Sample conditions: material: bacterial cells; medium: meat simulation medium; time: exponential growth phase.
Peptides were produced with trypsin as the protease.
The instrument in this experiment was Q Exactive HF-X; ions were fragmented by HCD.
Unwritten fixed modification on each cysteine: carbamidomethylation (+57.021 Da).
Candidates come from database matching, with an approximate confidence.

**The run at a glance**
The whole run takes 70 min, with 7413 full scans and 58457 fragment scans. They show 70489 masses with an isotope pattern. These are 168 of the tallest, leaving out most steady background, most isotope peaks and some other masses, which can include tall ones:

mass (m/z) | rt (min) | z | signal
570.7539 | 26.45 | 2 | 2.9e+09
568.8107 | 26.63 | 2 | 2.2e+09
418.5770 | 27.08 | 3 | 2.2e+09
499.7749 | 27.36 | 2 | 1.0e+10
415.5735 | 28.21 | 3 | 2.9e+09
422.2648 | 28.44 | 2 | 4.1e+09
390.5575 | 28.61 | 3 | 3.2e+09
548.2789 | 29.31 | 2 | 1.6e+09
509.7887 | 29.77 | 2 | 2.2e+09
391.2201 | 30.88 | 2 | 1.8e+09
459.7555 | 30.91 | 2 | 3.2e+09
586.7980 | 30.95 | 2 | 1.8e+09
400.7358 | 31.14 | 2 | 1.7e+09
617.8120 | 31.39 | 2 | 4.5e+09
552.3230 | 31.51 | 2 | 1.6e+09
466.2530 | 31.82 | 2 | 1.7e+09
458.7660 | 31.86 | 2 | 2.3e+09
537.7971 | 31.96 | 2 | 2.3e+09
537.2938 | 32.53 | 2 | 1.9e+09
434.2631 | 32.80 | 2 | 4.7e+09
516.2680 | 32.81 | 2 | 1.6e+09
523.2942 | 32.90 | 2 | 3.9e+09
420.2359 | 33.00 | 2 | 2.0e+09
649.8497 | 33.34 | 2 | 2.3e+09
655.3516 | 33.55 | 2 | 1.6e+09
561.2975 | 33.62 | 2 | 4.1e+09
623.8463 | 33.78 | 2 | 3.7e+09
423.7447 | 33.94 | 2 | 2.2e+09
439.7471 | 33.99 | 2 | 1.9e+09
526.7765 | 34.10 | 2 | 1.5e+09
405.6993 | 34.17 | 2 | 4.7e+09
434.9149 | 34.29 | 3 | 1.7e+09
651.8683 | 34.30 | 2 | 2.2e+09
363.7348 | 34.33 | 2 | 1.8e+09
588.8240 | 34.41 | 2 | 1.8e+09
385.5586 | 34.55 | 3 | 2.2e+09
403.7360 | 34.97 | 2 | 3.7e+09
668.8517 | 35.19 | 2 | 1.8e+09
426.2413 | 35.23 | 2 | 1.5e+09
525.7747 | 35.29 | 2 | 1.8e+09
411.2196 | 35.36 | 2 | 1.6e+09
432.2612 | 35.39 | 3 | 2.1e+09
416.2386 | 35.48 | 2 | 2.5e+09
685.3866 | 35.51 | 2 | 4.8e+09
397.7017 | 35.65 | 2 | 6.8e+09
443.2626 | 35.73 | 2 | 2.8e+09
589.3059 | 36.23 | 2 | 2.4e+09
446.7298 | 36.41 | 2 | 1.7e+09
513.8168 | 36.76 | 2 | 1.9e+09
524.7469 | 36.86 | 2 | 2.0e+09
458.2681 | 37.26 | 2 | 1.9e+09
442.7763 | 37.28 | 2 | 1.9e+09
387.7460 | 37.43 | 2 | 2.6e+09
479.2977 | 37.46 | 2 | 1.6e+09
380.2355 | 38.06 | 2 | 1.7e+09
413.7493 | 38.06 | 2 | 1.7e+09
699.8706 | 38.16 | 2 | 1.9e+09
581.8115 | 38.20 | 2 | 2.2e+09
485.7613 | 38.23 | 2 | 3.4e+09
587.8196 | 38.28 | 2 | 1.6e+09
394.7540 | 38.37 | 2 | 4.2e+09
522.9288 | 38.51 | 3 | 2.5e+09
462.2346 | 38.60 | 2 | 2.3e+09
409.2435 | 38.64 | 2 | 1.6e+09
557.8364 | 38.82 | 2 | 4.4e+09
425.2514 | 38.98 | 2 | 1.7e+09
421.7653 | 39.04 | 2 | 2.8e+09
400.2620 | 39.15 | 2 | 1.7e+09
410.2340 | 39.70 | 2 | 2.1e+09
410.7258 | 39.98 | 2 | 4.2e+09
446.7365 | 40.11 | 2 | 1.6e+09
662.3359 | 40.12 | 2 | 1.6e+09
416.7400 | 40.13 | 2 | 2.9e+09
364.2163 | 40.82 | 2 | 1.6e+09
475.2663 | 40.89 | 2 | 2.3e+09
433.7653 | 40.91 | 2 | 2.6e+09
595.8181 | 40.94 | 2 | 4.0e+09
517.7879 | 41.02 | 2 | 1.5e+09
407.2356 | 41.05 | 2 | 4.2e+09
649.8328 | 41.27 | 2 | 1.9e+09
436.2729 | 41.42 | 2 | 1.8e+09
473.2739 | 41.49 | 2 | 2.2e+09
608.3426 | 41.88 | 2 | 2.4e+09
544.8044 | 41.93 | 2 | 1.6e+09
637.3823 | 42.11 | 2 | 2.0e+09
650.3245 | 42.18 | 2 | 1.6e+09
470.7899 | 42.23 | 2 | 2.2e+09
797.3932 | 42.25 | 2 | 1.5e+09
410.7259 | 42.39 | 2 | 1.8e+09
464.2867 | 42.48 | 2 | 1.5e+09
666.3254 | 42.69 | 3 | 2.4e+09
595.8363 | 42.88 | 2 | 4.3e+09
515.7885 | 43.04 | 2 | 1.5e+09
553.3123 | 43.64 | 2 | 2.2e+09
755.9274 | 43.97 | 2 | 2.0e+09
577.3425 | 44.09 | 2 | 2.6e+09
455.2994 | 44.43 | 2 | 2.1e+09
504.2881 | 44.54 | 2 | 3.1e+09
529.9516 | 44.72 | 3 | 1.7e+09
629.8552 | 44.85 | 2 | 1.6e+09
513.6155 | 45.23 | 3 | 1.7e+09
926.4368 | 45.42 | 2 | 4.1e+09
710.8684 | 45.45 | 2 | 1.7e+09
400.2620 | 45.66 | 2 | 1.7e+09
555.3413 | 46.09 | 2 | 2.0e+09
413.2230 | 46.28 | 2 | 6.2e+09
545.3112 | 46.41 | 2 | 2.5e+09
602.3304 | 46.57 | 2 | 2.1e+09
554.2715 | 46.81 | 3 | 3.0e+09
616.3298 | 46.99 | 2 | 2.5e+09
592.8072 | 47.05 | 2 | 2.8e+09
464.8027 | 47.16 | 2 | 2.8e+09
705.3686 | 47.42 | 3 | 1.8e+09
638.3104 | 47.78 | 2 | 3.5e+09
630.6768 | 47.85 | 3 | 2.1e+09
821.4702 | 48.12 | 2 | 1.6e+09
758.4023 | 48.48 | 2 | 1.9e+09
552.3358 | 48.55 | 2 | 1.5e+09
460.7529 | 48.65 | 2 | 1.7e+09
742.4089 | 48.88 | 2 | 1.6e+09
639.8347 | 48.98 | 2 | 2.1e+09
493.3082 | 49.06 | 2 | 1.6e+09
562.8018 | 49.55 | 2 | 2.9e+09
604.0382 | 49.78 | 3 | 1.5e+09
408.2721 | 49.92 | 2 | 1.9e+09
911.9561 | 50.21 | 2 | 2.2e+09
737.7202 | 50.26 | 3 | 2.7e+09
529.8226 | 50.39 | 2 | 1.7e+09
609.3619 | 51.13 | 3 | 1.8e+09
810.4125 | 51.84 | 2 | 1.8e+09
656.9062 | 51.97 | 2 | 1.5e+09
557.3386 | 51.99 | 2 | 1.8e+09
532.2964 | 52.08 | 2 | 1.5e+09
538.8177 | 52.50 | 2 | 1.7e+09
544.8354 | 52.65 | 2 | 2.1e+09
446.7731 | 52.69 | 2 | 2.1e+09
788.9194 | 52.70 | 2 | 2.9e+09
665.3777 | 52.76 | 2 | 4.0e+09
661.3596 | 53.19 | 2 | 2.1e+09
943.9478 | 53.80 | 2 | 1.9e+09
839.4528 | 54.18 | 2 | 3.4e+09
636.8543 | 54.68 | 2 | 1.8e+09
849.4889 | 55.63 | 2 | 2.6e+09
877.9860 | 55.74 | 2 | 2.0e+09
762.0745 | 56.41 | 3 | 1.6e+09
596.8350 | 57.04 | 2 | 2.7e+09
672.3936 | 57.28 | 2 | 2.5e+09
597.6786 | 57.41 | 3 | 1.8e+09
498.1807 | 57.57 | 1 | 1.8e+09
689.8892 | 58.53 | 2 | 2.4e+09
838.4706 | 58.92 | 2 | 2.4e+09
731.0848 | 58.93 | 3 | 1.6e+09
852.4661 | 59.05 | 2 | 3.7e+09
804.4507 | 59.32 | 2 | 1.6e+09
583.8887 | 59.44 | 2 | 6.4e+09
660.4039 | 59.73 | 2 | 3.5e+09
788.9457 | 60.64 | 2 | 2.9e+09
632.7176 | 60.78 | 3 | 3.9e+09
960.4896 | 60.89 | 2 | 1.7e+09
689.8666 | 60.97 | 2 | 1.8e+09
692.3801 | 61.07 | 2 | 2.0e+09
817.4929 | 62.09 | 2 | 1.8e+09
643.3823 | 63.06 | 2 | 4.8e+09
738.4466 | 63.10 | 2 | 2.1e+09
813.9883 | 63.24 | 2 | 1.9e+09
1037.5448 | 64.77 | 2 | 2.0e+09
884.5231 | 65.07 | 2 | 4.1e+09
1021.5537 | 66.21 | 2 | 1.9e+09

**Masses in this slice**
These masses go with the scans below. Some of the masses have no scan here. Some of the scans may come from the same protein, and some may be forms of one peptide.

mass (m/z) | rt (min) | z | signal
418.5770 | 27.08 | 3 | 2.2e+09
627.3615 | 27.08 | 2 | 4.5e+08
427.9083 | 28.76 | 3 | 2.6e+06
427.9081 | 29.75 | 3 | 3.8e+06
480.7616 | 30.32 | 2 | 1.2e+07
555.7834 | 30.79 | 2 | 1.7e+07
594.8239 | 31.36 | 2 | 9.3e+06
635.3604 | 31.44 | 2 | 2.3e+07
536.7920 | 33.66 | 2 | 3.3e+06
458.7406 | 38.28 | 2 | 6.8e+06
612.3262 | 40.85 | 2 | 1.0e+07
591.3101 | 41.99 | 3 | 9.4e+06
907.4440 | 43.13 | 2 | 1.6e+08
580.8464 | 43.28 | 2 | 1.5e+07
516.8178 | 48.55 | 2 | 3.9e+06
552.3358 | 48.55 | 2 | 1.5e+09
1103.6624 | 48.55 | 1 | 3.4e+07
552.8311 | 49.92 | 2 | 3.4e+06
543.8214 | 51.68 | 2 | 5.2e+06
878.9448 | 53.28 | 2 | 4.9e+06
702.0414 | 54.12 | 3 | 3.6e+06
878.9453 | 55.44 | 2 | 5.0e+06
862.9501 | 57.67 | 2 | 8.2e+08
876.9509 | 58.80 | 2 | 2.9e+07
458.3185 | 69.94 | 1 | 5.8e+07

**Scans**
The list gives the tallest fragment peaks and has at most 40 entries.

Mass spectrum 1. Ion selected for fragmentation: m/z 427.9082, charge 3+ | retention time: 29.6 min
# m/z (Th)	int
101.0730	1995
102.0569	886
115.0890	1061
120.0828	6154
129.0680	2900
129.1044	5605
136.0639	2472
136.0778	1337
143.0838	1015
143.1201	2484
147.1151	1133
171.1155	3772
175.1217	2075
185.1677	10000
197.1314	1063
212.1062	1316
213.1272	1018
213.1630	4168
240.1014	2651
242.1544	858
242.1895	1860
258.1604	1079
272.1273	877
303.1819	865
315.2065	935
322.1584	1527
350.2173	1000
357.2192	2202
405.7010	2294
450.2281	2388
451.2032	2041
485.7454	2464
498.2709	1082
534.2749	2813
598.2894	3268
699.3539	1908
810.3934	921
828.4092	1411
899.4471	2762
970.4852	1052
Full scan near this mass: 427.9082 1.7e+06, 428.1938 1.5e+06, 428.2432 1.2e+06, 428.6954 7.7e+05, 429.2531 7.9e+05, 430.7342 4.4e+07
Putative peptide: VIVAAT[+27.9949]TGGHTAR 75% or VIVAATTGGHT[+27.9949]AR 5% or VIVAATT[+27.9949]GGHTAR 5%
Same sequence; the site is what is uncertain.
What each peak is (first sequence): 175.1217 -> y_1, 828.4092 -> y_8, 899.4471 -> y_9, 450.2281 -> y_9(2+), 970.4852 -> y_10, 485.7454 -> y_10(2+), 213.1630 -> b_2, 810.3934 -> y_8-H2O, 405.7010 -> y_8-H2O(2+), 185.1677 -> a_2, 242.1544 -> internal VAA, 272.1273 -> internal AAT[+27.9949]

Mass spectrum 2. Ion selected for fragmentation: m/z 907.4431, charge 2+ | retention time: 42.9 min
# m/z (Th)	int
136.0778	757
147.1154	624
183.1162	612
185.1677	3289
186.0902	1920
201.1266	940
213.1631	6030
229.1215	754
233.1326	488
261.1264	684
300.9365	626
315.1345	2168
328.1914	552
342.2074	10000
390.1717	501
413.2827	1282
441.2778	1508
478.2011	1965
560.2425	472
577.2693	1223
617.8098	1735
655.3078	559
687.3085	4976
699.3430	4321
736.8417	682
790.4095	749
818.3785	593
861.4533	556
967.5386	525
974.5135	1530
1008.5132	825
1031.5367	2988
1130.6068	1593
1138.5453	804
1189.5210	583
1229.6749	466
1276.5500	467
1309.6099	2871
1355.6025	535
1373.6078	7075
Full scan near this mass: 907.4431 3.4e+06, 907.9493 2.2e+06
Putative peptide: LVEVPSGTDEM[+15.9949]FASSTK 90%
What each peak is: 147.1154 -> y_1, 1189.5210 -> y_11, 1276.5500 -> y_12, 1373.6078 -> y_13, 687.3085 -> y_13(2+), 736.8417 -> y_14(2+), 213.1631 -> b_2, 342.2074 -> b_3, 441.2778 -> b_4, 1309.6099 -> y_13-CH4SO, 1355.6025 -> y_13-H2O, 655.3078 -> y_13-CH4SO(2+), 185.1677 -> a_2, 413.2827 -> a_4, 201.1266 -> internal VE-CO, 229.1215 -> internal VE, 328.1914 -> internal VEV

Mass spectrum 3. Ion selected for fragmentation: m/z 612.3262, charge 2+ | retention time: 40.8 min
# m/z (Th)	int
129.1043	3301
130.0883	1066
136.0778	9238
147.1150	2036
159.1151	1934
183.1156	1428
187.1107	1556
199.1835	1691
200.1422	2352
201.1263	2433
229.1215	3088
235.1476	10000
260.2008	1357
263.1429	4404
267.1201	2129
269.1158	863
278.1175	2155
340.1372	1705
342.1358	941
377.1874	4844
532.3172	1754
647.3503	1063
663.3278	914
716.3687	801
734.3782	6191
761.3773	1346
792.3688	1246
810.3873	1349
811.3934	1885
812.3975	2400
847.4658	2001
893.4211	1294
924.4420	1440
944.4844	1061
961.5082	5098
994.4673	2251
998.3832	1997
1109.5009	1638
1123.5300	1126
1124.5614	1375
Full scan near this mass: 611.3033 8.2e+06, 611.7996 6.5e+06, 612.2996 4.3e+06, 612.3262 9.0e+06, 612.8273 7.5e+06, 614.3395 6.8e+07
Putative peptide: VYNISDGNTKI 99%
What each peak is: 260.2008 -> y_2, 532.3172 -> y_5, 647.3503 -> y_6, 734.3782 -> y_7, 847.4658 -> y_8, 961.5082 -> y_9, 263.1429 -> b_2, 377.1874 -> b_3, 716.3687 -> y_7-H2O, 944.4844 -> y_9-NH3, 235.1476 -> a_2, 183.1156 -> internal IS-H2O, 201.1263 -> internal IS, 278.1175 -> internal YN, 136.0778 -> imm(Y)

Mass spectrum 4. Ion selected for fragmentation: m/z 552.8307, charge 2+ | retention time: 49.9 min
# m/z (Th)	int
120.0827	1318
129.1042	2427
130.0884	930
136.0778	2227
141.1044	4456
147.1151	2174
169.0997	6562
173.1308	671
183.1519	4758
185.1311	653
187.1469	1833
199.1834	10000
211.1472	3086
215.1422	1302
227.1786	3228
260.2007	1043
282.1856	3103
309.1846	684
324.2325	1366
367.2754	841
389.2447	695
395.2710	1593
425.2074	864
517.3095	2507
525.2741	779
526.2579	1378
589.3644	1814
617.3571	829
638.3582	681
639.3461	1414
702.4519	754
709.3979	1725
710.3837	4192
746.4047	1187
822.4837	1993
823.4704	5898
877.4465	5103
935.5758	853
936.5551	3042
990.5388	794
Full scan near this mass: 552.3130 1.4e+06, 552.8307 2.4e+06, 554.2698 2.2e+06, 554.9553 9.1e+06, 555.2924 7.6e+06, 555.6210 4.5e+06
Putative peptide: APILALTYN[+0.9840]K 98%
What each peak is: 147.1151 -> y_1, 425.2074 -> y_3, 526.2579 -> y_4, 639.3461 -> y_5, 710.3837 -> y_6, 823.4704 -> y_7, 936.5551 -> y_8, 517.3095 -> y_9(2+), 169.0997 -> b_2, 282.1856 -> b_3, 395.2710 -> b_4, 129.1042 -> y_1-H2O, 130.0884 -> y_1-NH3, 141.1044 -> a_2, 367.2754 -> a_4, 183.1519 -> internal PI-CO, 185.1311 -> internal LA, 187.1469 -> internal LT-CO, 199.1834 -> internal IL-CO, 211.1472 -> internal PI, 215.1422 -> internal LT, 227.1786 -> internal IL, 324.2325 -> internal PIL, 136.0778 -> imm(Y)

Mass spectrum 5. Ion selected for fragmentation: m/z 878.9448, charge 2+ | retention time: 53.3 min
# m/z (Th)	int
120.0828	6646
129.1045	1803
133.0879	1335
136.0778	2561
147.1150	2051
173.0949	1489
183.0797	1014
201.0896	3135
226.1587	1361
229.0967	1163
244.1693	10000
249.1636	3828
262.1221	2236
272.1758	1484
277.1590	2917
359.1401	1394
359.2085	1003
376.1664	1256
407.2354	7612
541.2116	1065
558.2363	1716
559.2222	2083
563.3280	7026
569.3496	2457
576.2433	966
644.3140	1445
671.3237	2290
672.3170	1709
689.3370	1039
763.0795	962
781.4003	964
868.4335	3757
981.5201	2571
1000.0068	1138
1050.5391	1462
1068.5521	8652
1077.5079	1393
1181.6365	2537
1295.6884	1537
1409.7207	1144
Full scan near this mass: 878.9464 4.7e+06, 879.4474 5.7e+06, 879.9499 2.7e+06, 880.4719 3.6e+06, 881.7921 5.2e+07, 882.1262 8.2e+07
Putative peptide: EAFNNLSLSW[+31.9898]GVYPK 90%
What each peak is: 147.1150 -> y_1, 244.1693 -> y_2, 407.2354 -> y_3, 563.3280 -> y_5, 781.4003 -> y_6, 868.4335 -> y_7, 981.5201 -> y_8, 1068.5521 -> y_9, 1181.6365 -> y_10, 1295.6884 -> y_11, 1409.7207 -> y_12, 201.0896 -> b_2, 689.3370 -> b_6, 129.1045 -> y_1-H2O, 226.1587 -> y_2-H2O, 1050.5391 -> y_9-H2O, 183.0797 -> b_2-H2O, 558.2363 -> b_5-H2O, 559.2222 -> b_5-NH3, 671.3237 -> b_6-H2O, 173.0949 -> a_2, 229.0967 -> internal NN, 262.1221 -> internal FN, 376.1664 -> internal FNN, 120.0828 -> imm(F), 136.0778 -> imm(Y)

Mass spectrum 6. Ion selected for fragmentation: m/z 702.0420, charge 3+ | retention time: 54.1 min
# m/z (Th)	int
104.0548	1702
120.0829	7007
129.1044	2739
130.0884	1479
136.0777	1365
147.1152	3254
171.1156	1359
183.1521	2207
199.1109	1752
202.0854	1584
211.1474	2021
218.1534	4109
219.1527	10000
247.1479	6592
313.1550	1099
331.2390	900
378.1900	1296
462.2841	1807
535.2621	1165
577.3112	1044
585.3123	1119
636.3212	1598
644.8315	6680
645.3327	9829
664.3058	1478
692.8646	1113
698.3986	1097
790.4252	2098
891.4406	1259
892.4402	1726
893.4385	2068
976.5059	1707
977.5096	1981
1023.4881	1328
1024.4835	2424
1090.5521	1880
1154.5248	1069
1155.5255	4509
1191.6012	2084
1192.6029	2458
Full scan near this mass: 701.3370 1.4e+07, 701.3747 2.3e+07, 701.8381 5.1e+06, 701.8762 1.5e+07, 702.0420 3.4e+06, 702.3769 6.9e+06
Putative peptide: SNTINQLKEDYVLFGYAK picked at isotope +1 85%
What each peak is: 147.1152 -> y_1, 218.1534 -> y_2, 585.3123 -> y_5, 698.3986 -> y_6, 202.0854 -> b_2, 129.1044 -> y_1-H2O, 130.0884 -> y_1-NH3, 120.0829 -> imm(F), 136.0777 -> imm(Y)

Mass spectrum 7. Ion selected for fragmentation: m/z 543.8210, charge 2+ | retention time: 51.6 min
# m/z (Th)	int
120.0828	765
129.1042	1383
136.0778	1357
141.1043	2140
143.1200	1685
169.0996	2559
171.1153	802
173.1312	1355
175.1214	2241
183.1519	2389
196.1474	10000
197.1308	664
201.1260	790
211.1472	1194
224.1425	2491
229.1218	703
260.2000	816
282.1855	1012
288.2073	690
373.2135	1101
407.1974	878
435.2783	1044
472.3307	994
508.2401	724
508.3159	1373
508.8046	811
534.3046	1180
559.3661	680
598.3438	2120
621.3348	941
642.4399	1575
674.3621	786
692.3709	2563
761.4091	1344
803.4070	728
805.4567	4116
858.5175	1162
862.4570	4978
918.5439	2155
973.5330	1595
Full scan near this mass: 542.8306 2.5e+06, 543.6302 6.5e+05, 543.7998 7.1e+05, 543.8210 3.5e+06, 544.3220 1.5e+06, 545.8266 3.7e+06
Compared with scan 4, this peptide measures about 18.02 Da lighter. Shared peaks include that scan's b_2 and b_3. Moved by the same mass: scan 4's y_3 to 407.1974, y_5 to 621.3348, y_6 to 692.3709, y_7 to 805.4567, y_8 to 918.5439.
Putative peptide: APILALTYN[-17.0265]K 75%
What each peak is: 407.1974 -> y_3, 621.3348 -> y_5, 692.3709 -> y_6, 805.4567 -> y_7, 918.5439 -> y_8, 169.0996 -> b_2, 282.1855 -> b_3, 129.1042 -> y_1-H2O, 674.3621 -> y_6-H2O, 141.1043 -> a_2, 136.0778 -> imm(Y)

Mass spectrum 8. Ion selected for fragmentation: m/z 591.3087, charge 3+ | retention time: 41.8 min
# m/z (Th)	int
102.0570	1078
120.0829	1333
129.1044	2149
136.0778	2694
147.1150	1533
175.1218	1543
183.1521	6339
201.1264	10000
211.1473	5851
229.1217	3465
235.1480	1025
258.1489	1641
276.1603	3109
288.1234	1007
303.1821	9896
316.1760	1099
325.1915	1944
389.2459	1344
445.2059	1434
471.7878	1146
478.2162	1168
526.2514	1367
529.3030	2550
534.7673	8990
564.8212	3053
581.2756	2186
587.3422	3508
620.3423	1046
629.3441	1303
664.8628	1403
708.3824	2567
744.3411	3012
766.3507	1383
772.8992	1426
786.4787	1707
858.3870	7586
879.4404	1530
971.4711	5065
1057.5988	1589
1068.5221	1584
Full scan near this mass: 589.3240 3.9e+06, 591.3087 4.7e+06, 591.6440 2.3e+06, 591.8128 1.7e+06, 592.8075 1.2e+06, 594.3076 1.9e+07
Putative peptide: DLESAEANGVAKPMLAR 90%
What each peak is: 175.1218 -> y_1, 587.3422 -> y_5, 786.4787 -> y_7, 471.7878 -> y_9(2+), 229.1217 -> b_2, 620.3423 -> y_12-NH3(2+), 201.1264 -> a_2, 102.0570 -> imm(E)

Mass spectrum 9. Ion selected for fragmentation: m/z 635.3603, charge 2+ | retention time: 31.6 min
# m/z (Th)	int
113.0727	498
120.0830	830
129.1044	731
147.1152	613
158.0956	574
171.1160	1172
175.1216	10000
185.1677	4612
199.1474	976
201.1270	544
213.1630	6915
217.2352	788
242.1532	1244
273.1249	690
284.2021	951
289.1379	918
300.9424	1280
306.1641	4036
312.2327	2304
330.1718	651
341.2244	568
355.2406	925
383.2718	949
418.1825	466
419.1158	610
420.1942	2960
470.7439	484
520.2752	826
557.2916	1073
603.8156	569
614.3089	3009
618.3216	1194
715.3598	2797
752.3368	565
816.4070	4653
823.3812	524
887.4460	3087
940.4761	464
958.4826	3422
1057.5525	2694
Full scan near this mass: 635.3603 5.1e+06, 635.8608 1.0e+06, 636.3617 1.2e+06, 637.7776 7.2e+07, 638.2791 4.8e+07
Putative peptide: VIVAATTGGH[+15.9949]TAR 70%
What each peak is: 175.1216 -> y_1, 557.2916 -> y_5, 614.3089 -> y_6, 715.3598 -> y_7, 816.4070 -> y_8, 887.4460 -> y_9, 958.4826 -> y_10, 1057.5525 -> y_11, 213.1630 -> b_2, 312.2327 -> b_3, 383.2718 -> b_4, 158.0956 -> y_1-NH3, 940.4761 -> y_10-H2O, 470.7439 -> y_10-H2O(2+), 520.2752 -> y_11-H2O(2+), 185.1677 -> a_2, 171.1160 -> internal VA, 242.1532 -> internal VAA, 284.2021 -> internal IVA, 355.2406 -> internal IVAA

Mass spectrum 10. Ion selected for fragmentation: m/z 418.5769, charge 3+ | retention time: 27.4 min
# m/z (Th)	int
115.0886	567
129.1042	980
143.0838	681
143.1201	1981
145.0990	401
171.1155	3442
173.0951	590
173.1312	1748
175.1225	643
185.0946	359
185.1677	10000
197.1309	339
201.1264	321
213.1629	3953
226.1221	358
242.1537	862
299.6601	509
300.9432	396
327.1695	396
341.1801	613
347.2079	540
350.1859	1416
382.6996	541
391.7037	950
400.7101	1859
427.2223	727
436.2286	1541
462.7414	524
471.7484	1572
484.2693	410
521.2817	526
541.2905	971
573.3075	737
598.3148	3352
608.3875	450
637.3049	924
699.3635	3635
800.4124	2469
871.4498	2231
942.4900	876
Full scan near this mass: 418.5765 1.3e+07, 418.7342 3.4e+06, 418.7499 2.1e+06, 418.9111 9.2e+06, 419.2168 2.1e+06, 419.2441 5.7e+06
Putative peptide: VIVAATTGGHTAR 99%
What each peak is: 175.1225 -> y_1, 347.2079 -> y_3, 484.2693 -> y_4, 541.2905 -> y_5, 598.3148 -> y_6, 299.6601 -> y_6(2+), 699.3635 -> y_7, 350.1859 -> y_7(2+), 800.4124 -> y_8, 400.7101 -> y_8(2+), 871.4498 -> y_9, 436.2286 -> y_9(2+), 942.4900 -> y_10, 471.7484 -> y_10(2+), 521.2817 -> y_11(2+), 213.1629 -> b_2, 341.1801 -> y_7-H2O(2+), 391.7037 -> y_8-H2O(2+), 427.2223 -> y_9-H2O(2+), 462.7414 -> y_10-H2O(2+), 185.1677 -> a_2, 115.0886 -> internal AA-CO, 143.0838 -> internal AA, 143.1201 -> internal VA-CO, 145.0990 -> internal AT-CO, 171.1155 -> internal VA, 173.0951 -> internal AT, 242.1537 -> internal VAA

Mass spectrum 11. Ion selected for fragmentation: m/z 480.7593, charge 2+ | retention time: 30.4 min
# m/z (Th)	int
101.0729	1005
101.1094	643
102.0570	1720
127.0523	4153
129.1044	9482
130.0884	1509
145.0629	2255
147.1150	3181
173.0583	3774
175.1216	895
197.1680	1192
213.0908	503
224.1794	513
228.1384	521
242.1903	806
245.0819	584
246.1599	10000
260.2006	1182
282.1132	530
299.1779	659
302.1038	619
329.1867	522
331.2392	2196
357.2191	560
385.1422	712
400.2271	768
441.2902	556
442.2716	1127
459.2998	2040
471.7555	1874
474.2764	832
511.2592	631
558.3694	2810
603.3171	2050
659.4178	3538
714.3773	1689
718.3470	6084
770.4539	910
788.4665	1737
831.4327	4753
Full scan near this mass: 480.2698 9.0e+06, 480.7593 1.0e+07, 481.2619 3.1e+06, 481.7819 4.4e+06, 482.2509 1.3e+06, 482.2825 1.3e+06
Putative peptide: GDETVQAIK 99%
What each peak is: 147.1150 -> y_1, 260.2006 -> y_2, 331.2392 -> y_3, 459.2998 -> y_4, 558.3694 -> y_5, 659.4178 -> y_6, 788.4665 -> y_7, 173.0583 -> b_2, 302.1038 -> b_3, 129.1044 -> y_1-H2O, 130.0884 -> y_1-NH3, 441.2902 -> y_4-H2O, 442.2716 -> y_4-NH3, 770.4539 -> y_7-H2O, 385.1422 -> b_4-H2O, 145.0629 -> a_2, 471.7555 -> parent-H2O(2+), 299.1779 -> internal VQA, 329.1867 -> internal TVQ, 400.2271 -> internal TVQA, 101.0729 -> imm(Q), 101.1094 -> imm(K), 102.0570 -> imm(E)
Probably mixed in: KLDELDAR (2+, m/z 480.27): 175.1216 -> y_1, 242.1903 -> b_2, 246.1599 -> y_2, 357.2191 -> b_3, 474.2764 -> y_4, 603.3171 -> y_5, 714.3773 -> b_6, 718.3470 -> y_6, 831.4327 -> y_7

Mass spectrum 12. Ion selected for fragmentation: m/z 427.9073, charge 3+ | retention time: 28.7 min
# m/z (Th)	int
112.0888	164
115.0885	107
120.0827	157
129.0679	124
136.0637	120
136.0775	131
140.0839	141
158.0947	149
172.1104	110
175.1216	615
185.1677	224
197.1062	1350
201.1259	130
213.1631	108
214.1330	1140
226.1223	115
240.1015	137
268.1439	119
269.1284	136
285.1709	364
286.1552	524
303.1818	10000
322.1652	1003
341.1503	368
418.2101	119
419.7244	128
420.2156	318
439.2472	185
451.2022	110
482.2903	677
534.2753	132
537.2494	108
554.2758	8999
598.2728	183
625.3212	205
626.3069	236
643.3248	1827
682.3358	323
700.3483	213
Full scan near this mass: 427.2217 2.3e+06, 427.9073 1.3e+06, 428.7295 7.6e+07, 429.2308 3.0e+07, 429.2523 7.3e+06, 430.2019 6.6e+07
Putative peptide: unknown

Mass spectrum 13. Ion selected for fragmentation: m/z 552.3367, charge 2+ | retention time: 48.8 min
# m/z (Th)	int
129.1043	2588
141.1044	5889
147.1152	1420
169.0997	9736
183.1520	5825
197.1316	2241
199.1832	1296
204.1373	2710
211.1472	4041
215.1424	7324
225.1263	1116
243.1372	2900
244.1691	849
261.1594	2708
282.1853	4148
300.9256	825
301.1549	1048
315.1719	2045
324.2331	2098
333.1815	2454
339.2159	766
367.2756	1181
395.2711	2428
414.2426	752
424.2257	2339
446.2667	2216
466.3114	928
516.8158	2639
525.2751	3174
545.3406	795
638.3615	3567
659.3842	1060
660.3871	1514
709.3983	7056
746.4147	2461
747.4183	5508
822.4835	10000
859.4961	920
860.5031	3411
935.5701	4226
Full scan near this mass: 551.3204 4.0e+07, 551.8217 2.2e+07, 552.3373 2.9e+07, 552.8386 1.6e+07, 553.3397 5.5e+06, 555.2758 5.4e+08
Against scan 4, the neutral mass is about 0.99 Da lighter. Shared peaks include that scan's b_2, b_3, b_4 and y_1. Moved by the same mass: that scan's y_3 to 424.2257, y_4 to 525.2751, y_5 to 638.3615, y_6 to 709.3983, y_7 to 822.4835.
Putative peptide: APILALTYNK 99%
What each peak is: 147.1152 -> y_1, 261.1594 -> y_2, 424.2257 -> y_3, 525.2751 -> y_4, 638.3615 -> y_5, 709.3983 -> y_6, 822.4835 -> y_7, 935.5701 -> y_8, 516.8158 -> y_9(2+), 169.0997 -> b_2, 282.1853 -> b_3, 395.2711 -> b_4, 466.3114 -> b_5, 129.1043 -> y_1-H2O, 141.1044 -> a_2, 367.2756 -> a_4, 183.1520 -> internal PI-CO, 197.1316 -> internal LT-H2O, 211.1472 -> internal PI, 215.1424 -> internal LT, 324.2331 -> internal PIL
Probably mixed in: ELLSNVIEGK (2+, m/z 551.32): 204.1373 -> y_2, 243.1372 -> b_2, 333.1815 -> y_3, 446.2667 -> y_4, 545.3406 -> y_5, 659.3842 -> y_6, 746.4147 -> y_7, 859.4961 -> y_8

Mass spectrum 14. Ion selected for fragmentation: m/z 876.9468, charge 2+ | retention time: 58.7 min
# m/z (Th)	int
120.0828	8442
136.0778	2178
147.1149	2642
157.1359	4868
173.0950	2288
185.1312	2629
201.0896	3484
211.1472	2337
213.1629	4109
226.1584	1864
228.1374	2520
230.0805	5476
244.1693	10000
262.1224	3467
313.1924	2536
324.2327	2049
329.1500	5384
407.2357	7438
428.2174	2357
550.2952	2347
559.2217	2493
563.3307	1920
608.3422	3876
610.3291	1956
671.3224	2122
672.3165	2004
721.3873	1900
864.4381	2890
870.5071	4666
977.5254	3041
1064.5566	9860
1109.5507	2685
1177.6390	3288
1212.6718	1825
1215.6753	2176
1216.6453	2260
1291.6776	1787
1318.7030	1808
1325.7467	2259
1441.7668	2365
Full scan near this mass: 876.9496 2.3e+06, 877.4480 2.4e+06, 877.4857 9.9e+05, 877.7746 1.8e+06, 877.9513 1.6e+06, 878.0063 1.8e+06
Relative to scan 5, this peptide measures about 4.00 Da lighter. Recurring here: that scan's b_2, y_1, y_2, y_3 and y_5. Shifted by that mass: scan 5's y_7 to 864.4381, y_8 to 977.5254, y_9 to 1064.5566, y_10 to 1177.6390, y_11 to 1291.6776.
Putative peptide: EAFNNLSLS[+27.9949]WGVYPK 90%
What each peak is: 147.1149 -> y_1, 244.1693 -> y_2, 407.2357 -> y_3, 563.3307 -> y_5, 864.4381 -> y_7, 977.5254 -> y_8, 1064.5566 -> y_9, 1177.6390 -> y_10, 1291.6776 -> y_11, 201.0896 -> b_2, 226.1584 -> y_2-H2O, 559.2217 -> b_5-NH3, 671.3224 -> b_6-H2O, 672.3165 -> b_6-NH3, 173.0950 -> a_2, 228.1374 -> internal NL, 262.1224 -> internal FN, 120.0828 -> imm(F), 136.0778 -> imm(Y)

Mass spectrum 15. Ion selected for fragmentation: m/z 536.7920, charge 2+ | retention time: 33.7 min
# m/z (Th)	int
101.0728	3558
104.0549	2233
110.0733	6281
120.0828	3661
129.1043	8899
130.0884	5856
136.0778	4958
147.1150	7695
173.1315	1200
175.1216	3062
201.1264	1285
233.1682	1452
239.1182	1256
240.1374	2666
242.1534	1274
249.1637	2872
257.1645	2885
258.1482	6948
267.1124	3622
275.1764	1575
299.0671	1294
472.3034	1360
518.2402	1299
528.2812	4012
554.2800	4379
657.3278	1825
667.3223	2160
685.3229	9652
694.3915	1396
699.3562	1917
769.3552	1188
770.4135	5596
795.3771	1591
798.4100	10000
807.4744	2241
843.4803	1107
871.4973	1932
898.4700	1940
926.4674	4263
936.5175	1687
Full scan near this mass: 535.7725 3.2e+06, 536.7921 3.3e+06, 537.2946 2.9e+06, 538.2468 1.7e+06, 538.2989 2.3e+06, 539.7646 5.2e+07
Putative peptide: RYYAMLQK 99%
What each peak is: 147.1150 -> y_1, 275.1764 -> y_2, 554.2800 -> b_4, 685.3229 -> b_5, 798.4100 -> b_6, 926.4674 -> b_7, 129.1043 -> y_1-H2O, 130.0884 -> y_1-NH3, 257.1645 -> y_2-H2O, 258.1482 -> y_2-NH3, 657.3278 -> a_5, 770.4135 -> a_6, 898.4700 -> a_7, 528.2812 -> parent-NH3(2+), 242.1534 -> internal LQ, 101.0728 -> imm(Q), 104.0549 -> imm(M), 136.0778 -> imm(Y)

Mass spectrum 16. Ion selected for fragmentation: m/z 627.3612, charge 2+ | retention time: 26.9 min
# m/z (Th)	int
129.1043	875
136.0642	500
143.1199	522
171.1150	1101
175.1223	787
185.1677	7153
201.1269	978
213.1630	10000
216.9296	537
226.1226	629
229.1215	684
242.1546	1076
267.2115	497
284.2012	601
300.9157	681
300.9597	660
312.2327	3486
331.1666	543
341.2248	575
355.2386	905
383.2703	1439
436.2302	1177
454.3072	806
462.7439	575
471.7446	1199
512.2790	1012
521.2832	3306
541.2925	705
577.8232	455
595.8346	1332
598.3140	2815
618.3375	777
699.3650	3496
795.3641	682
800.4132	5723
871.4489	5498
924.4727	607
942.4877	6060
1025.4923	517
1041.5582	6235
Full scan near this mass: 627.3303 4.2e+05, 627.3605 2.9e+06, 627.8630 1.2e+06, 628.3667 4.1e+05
The same neutral mass as scan 10, in a different charge state and at about the same time. Recurring here: that scan's y_6, y_7, y_8, y_9, y_9(2+), y_10, y_10(2+) and y_11(2+).
Putative peptide: VIVAATTGGHTAR 99%
What each peak is: 175.1223 -> y_1, 541.2925 -> y_5, 598.3140 -> y_6, 699.3650 -> y_7, 800.4132 -> y_8, 871.4489 -> y_9, 436.2302 -> y_9(2+), 942.4877 -> y_10, 471.7446 -> y_10(2+), 1041.5582 -> y_11, 521.2832 -> y_11(2+), 577.8232 -> y_12(2+), 213.1630 -> b_2, 312.2327 -> b_3, 383.2703 -> b_4, 454.3072 -> b_5, 924.4727 -> y_10-H2O, 462.7439 -> y_10-H2O(2+), 512.2790 -> y_11-H2O(2+), 185.1677 -> a_2, 143.1199 -> internal VA-CO, 171.1150 -> internal VA, 242.1546 -> internal VAA, 284.2012 -> internal IVA, 331.1666 -> internal ATTG, 355.2386 -> internal IVAA

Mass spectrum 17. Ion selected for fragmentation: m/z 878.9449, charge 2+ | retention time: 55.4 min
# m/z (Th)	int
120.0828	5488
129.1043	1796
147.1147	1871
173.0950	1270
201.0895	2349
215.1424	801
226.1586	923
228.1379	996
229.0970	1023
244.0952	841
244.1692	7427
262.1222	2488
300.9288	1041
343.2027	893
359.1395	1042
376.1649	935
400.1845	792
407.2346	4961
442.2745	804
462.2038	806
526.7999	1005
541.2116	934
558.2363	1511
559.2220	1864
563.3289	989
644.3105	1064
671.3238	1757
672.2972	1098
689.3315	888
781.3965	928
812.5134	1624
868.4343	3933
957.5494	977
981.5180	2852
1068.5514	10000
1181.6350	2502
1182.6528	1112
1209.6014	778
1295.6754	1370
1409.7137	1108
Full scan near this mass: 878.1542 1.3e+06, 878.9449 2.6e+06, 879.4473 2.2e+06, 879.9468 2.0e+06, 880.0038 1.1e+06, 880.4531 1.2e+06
The same precursor as scan 5, but 2 min later. The peaks in common include that scan's y_5, y_6, y_7, y_8, y_9, y_10, y_11 and y_12.
Putative peptide: EAFNNLSLSW[+31.9898]GVYPK 90%
What each peak is: 147.1147 -> y_1, 244.1692 -> y_2, 407.2346 -> y_3, 563.3289 -> y_5, 781.3965 -> y_6, 868.4343 -> y_7, 981.5180 -> y_8, 1068.5514 -> y_9, 1181.6350 -> y_10, 1295.6754 -> y_11, 1409.7137 -> y_12, 201.0895 -> b_2, 462.2038 -> b_4, 689.3315 -> b_6, 129.1043 -> y_1-H2O, 226.1586 -> y_2-H2O, 558.2363 -> b_5-H2O, 559.2220 -> b_5-NH3, 671.3238 -> b_6-H2O, 173.0950 -> a_2, 228.1379 -> internal NL, 229.0970 -> internal NN, 262.1222 -> internal FN, 376.1649 -> internal FNN, 120.0828 -> imm(F)

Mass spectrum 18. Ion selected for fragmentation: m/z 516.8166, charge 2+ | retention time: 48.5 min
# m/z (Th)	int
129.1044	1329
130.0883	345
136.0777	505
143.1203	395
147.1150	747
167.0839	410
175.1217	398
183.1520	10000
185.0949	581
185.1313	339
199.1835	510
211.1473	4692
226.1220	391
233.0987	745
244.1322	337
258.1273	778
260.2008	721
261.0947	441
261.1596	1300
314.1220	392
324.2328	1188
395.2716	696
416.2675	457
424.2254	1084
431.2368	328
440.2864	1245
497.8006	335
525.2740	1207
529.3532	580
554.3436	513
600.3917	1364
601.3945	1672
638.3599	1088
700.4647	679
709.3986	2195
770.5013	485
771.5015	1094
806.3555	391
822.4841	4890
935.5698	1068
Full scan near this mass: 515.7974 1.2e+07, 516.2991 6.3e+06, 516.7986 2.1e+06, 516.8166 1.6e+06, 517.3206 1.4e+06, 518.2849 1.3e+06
Relative to scan 13, the neutral mass is about 71.04 Da lighter. The two peak together, so the shorter may have broken off the longer in the ion source. Shared peaks include scan 13's y_1, y_2, y_3, y_4, y_5, y_6, y_7 and y_8. Moved by the same mass: that scan's b_3 to 211.1473 (b_2 here), b_4 to 324.2328 (b_3 here), b_5 to 395.2716 (b_4 here).
Putative peptide: PILALTYNK 99%
What each peak is: 147.1150 -> y_1, 261.1596 -> y_2, 424.2254 -> y_3, 525.2740 -> y_4, 638.3599 -> y_5, 709.3986 -> y_6, 822.4841 -> y_7, 935.5698 -> y_8, 211.1473 -> b_2, 324.2328 -> b_3, 395.2716 -> b_4, 129.1044 -> y_1-H2O, 130.0883 -> y_1-NH3, 244.1322 -> y_2-NH3, 183.1520 -> a_2, 185.1313 -> internal LA, 136.0777 -> imm(Y)

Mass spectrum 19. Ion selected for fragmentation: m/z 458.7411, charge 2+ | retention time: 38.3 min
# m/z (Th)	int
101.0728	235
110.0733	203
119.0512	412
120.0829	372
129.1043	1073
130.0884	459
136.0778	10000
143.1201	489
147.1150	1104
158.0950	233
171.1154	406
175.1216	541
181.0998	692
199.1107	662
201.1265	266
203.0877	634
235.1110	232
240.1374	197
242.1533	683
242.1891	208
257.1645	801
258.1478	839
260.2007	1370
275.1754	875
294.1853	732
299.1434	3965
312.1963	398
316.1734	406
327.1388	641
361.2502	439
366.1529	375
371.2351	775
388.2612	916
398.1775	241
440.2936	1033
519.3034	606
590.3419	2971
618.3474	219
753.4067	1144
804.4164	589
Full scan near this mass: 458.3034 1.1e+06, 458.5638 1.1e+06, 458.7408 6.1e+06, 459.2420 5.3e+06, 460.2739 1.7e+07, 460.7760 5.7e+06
Relative to scan 15, the neutral mass is about 156.10 Da lighter. The peaks in common include that scan's y_1 and y_2. Shifted by that mass: scan 15's b_4 to 398.1775 (b_3 here).
Putative peptide: YYAMLQK 99%
What each peak is: 147.1150 -> y_1, 275.1754 -> y_2, 388.2612 -> y_3, 519.3034 -> y_4, 590.3419 -> y_5, 753.4067 -> y_6, 327.1388 -> b_2, 398.1775 -> b_3, 129.1043 -> y_1-H2O, 130.0884 -> y_1-NH3, 257.1645 -> y_2-H2O, 258.1478 -> y_2-NH3, 371.2351 -> y_3-NH3, 299.1434 -> a_2, 203.0877 -> internal AM, 235.1110 -> internal YA, 242.1533 -> internal LQ, 316.1734 -> internal AML, 366.1529 -> internal YAM, 101.0728 -> imm(Q), 136.0778 -> imm(Y)

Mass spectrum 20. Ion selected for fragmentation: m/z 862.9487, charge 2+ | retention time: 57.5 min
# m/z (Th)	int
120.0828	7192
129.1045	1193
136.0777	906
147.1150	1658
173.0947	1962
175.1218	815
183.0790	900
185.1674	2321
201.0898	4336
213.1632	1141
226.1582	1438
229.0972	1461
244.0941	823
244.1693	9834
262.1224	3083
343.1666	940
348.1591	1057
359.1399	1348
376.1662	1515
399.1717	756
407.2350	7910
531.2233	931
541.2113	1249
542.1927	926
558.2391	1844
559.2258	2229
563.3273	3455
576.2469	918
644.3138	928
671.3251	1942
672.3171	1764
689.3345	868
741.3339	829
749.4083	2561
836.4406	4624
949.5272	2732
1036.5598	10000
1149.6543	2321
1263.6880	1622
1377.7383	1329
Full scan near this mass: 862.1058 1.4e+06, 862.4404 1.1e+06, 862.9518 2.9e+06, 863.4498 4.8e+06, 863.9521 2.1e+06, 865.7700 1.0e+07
Compared with scan 14, the neutral mass is about 28.00 Da lighter. Shared peaks include that scan's b_2, y_1, y_2, y_3 and y_5. Moved by the same mass: scan 14's y_7 to 836.4406, y_8 to 949.5272, y_9 to 1036.5598, y_10 to 1149.6543, y_11 to 1263.6880.
Putative peptide: EAFNNLSLSWGVYPK 99%
What each peak is: 147.1150 -> y_1, 244.1693 -> y_2, 407.2350 -> y_3, 563.3273 -> y_5, 749.4083 -> y_6, 836.4406 -> y_7, 949.5272 -> y_8, 1036.5598 -> y_9, 1149.6543 -> y_10, 1263.6880 -> y_11, 1377.7383 -> y_12, 201.0898 -> b_2, 348.1591 -> b_3, 576.2469 -> b_5, 689.3345 -> b_6, 129.1045 -> y_1-H2O, 226.1582 -> y_2-H2O, 183.0790 -> b_2-H2O, 558.2391 -> b_5-H2O, 559.2258 -> b_5-NH3, 671.3251 -> b_6-H2O, 173.0947 -> a_2, 229.0972 -> internal NN, 262.1224 -> internal FN, 376.1662 -> internal FNN, 120.0828 -> imm(F), 136.0777 -> imm(Y)

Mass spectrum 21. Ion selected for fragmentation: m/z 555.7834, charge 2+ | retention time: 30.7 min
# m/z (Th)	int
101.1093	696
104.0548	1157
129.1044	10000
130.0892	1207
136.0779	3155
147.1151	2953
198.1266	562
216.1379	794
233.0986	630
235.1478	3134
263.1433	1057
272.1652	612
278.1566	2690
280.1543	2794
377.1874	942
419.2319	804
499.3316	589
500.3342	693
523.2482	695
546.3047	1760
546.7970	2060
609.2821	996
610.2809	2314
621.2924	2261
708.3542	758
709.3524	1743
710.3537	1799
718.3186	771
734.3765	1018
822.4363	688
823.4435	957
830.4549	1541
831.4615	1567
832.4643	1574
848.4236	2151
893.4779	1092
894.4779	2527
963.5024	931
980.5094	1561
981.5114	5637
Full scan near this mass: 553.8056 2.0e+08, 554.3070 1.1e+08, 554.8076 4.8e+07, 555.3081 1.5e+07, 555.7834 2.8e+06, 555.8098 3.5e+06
Compared with scan 3, this peptide measures about 113.09 Da lighter. Recurring here: scan 3's b_2 and b_3. Shifted by that mass: scan 3's y_2 to 147.1151 (y_1 here), y_5 to 419.2319 (y_4 here), y_7 to 621.2924 (y_6 here), y_8 to 734.3765 (y_7 here), y_9 to 848.4236 (y_8 here).
Putative peptide: VYNISDGNTK 99%
What each peak is: 147.1151 -> y_1, 419.2319 -> y_4, 621.2924 -> y_6, 734.3765 -> y_7, 848.4236 -> y_8, 263.1433 -> b_2, 377.1874 -> b_3, 129.1044 -> y_1-H2O, 130.0892 -> y_1-NH3, 235.1478 -> a_2, 101.1093 -> imm(K), 136.0779 -> imm(Y)

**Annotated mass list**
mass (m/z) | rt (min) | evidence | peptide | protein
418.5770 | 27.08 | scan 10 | VIVAATTGGHTAR | pyk
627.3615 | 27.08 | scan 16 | VIVAATTGGHTAR | pyk
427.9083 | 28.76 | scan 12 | unknown | -
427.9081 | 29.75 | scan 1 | VIVAAT[+27.9949]TGGHTAR (site uncertain) | pyk
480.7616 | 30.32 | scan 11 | GDETVQAIK | proA
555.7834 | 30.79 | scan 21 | VYNISDGNTK | Glycosyltransferase (A0A1D2KT39)
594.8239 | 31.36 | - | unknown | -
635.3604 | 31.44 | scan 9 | VIVAATTGGH[+15.9949]TAR (uncertain) | pyk, if the peptide is right
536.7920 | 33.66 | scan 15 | RYYAMLQK | Glycosyltransferase (A0A1D2KT39)
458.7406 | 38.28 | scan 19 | YYAMLQK | Glycosyltransferase (A0A1D2KT39)
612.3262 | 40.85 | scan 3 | VYNISDGNTKI | Glycosyltransferase (A0A1D2KT39)
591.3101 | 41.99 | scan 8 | DLESAEANGVAKPMLAR | proA
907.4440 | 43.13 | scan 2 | LVEVPSGTDEM[+15.9949]FASSTK | pyk
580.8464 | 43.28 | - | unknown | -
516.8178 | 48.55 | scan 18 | PILALTYNK | pyk
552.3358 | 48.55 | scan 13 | APILALTYNK | pyk
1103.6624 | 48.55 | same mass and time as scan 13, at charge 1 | APILALTYNK | pyk
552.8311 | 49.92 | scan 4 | APILALTYN[+0.9840]K | pyk
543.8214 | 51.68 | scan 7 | APILALTYN[-17.0265]K (uncertain) | pyk, if the peptide is right
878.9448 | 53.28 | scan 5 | EAFNNLSLSW[+31.9898]GVYPK | pyk
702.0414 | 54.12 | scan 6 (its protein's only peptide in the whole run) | SNTINQLKEDYVLFGYAK picked at isotope +1 | appB (rests on one peptide)
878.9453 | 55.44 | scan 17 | EAFNNLSLSW[+31.9898]GVYPK | pyk
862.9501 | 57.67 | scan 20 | EAFNNLSLSWGVYPK | pyk
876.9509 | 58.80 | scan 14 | EAFNNLSLS[+27.9949]WGVYPK | pyk
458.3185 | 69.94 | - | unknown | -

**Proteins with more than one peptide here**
- Scans 1, 2, 4, 5, 10, 13, 14, 16, 17, 18 and 20: 5 peptides of Pyruvate kinase (pyk, A0A1D2LXA8). These scans cover residues 375-387 and 396-437 of its 474 residues. Scans 7 and 9 may belong here too.
- Scans 3, 15, 19 and 21: 4 peptides of Glycosyltransferase (BTBSAS_20197, A0A1D2KT39). These scans cover residues 138-145 and 311-321 of its 321 residues.
- Scans 8 and 11: 2 peptides of Gamma-glutamyl phosphate reductase (proA, A0A2X0QBY5). These scans cover residues 52-68 and 288-296 of its 415 residues.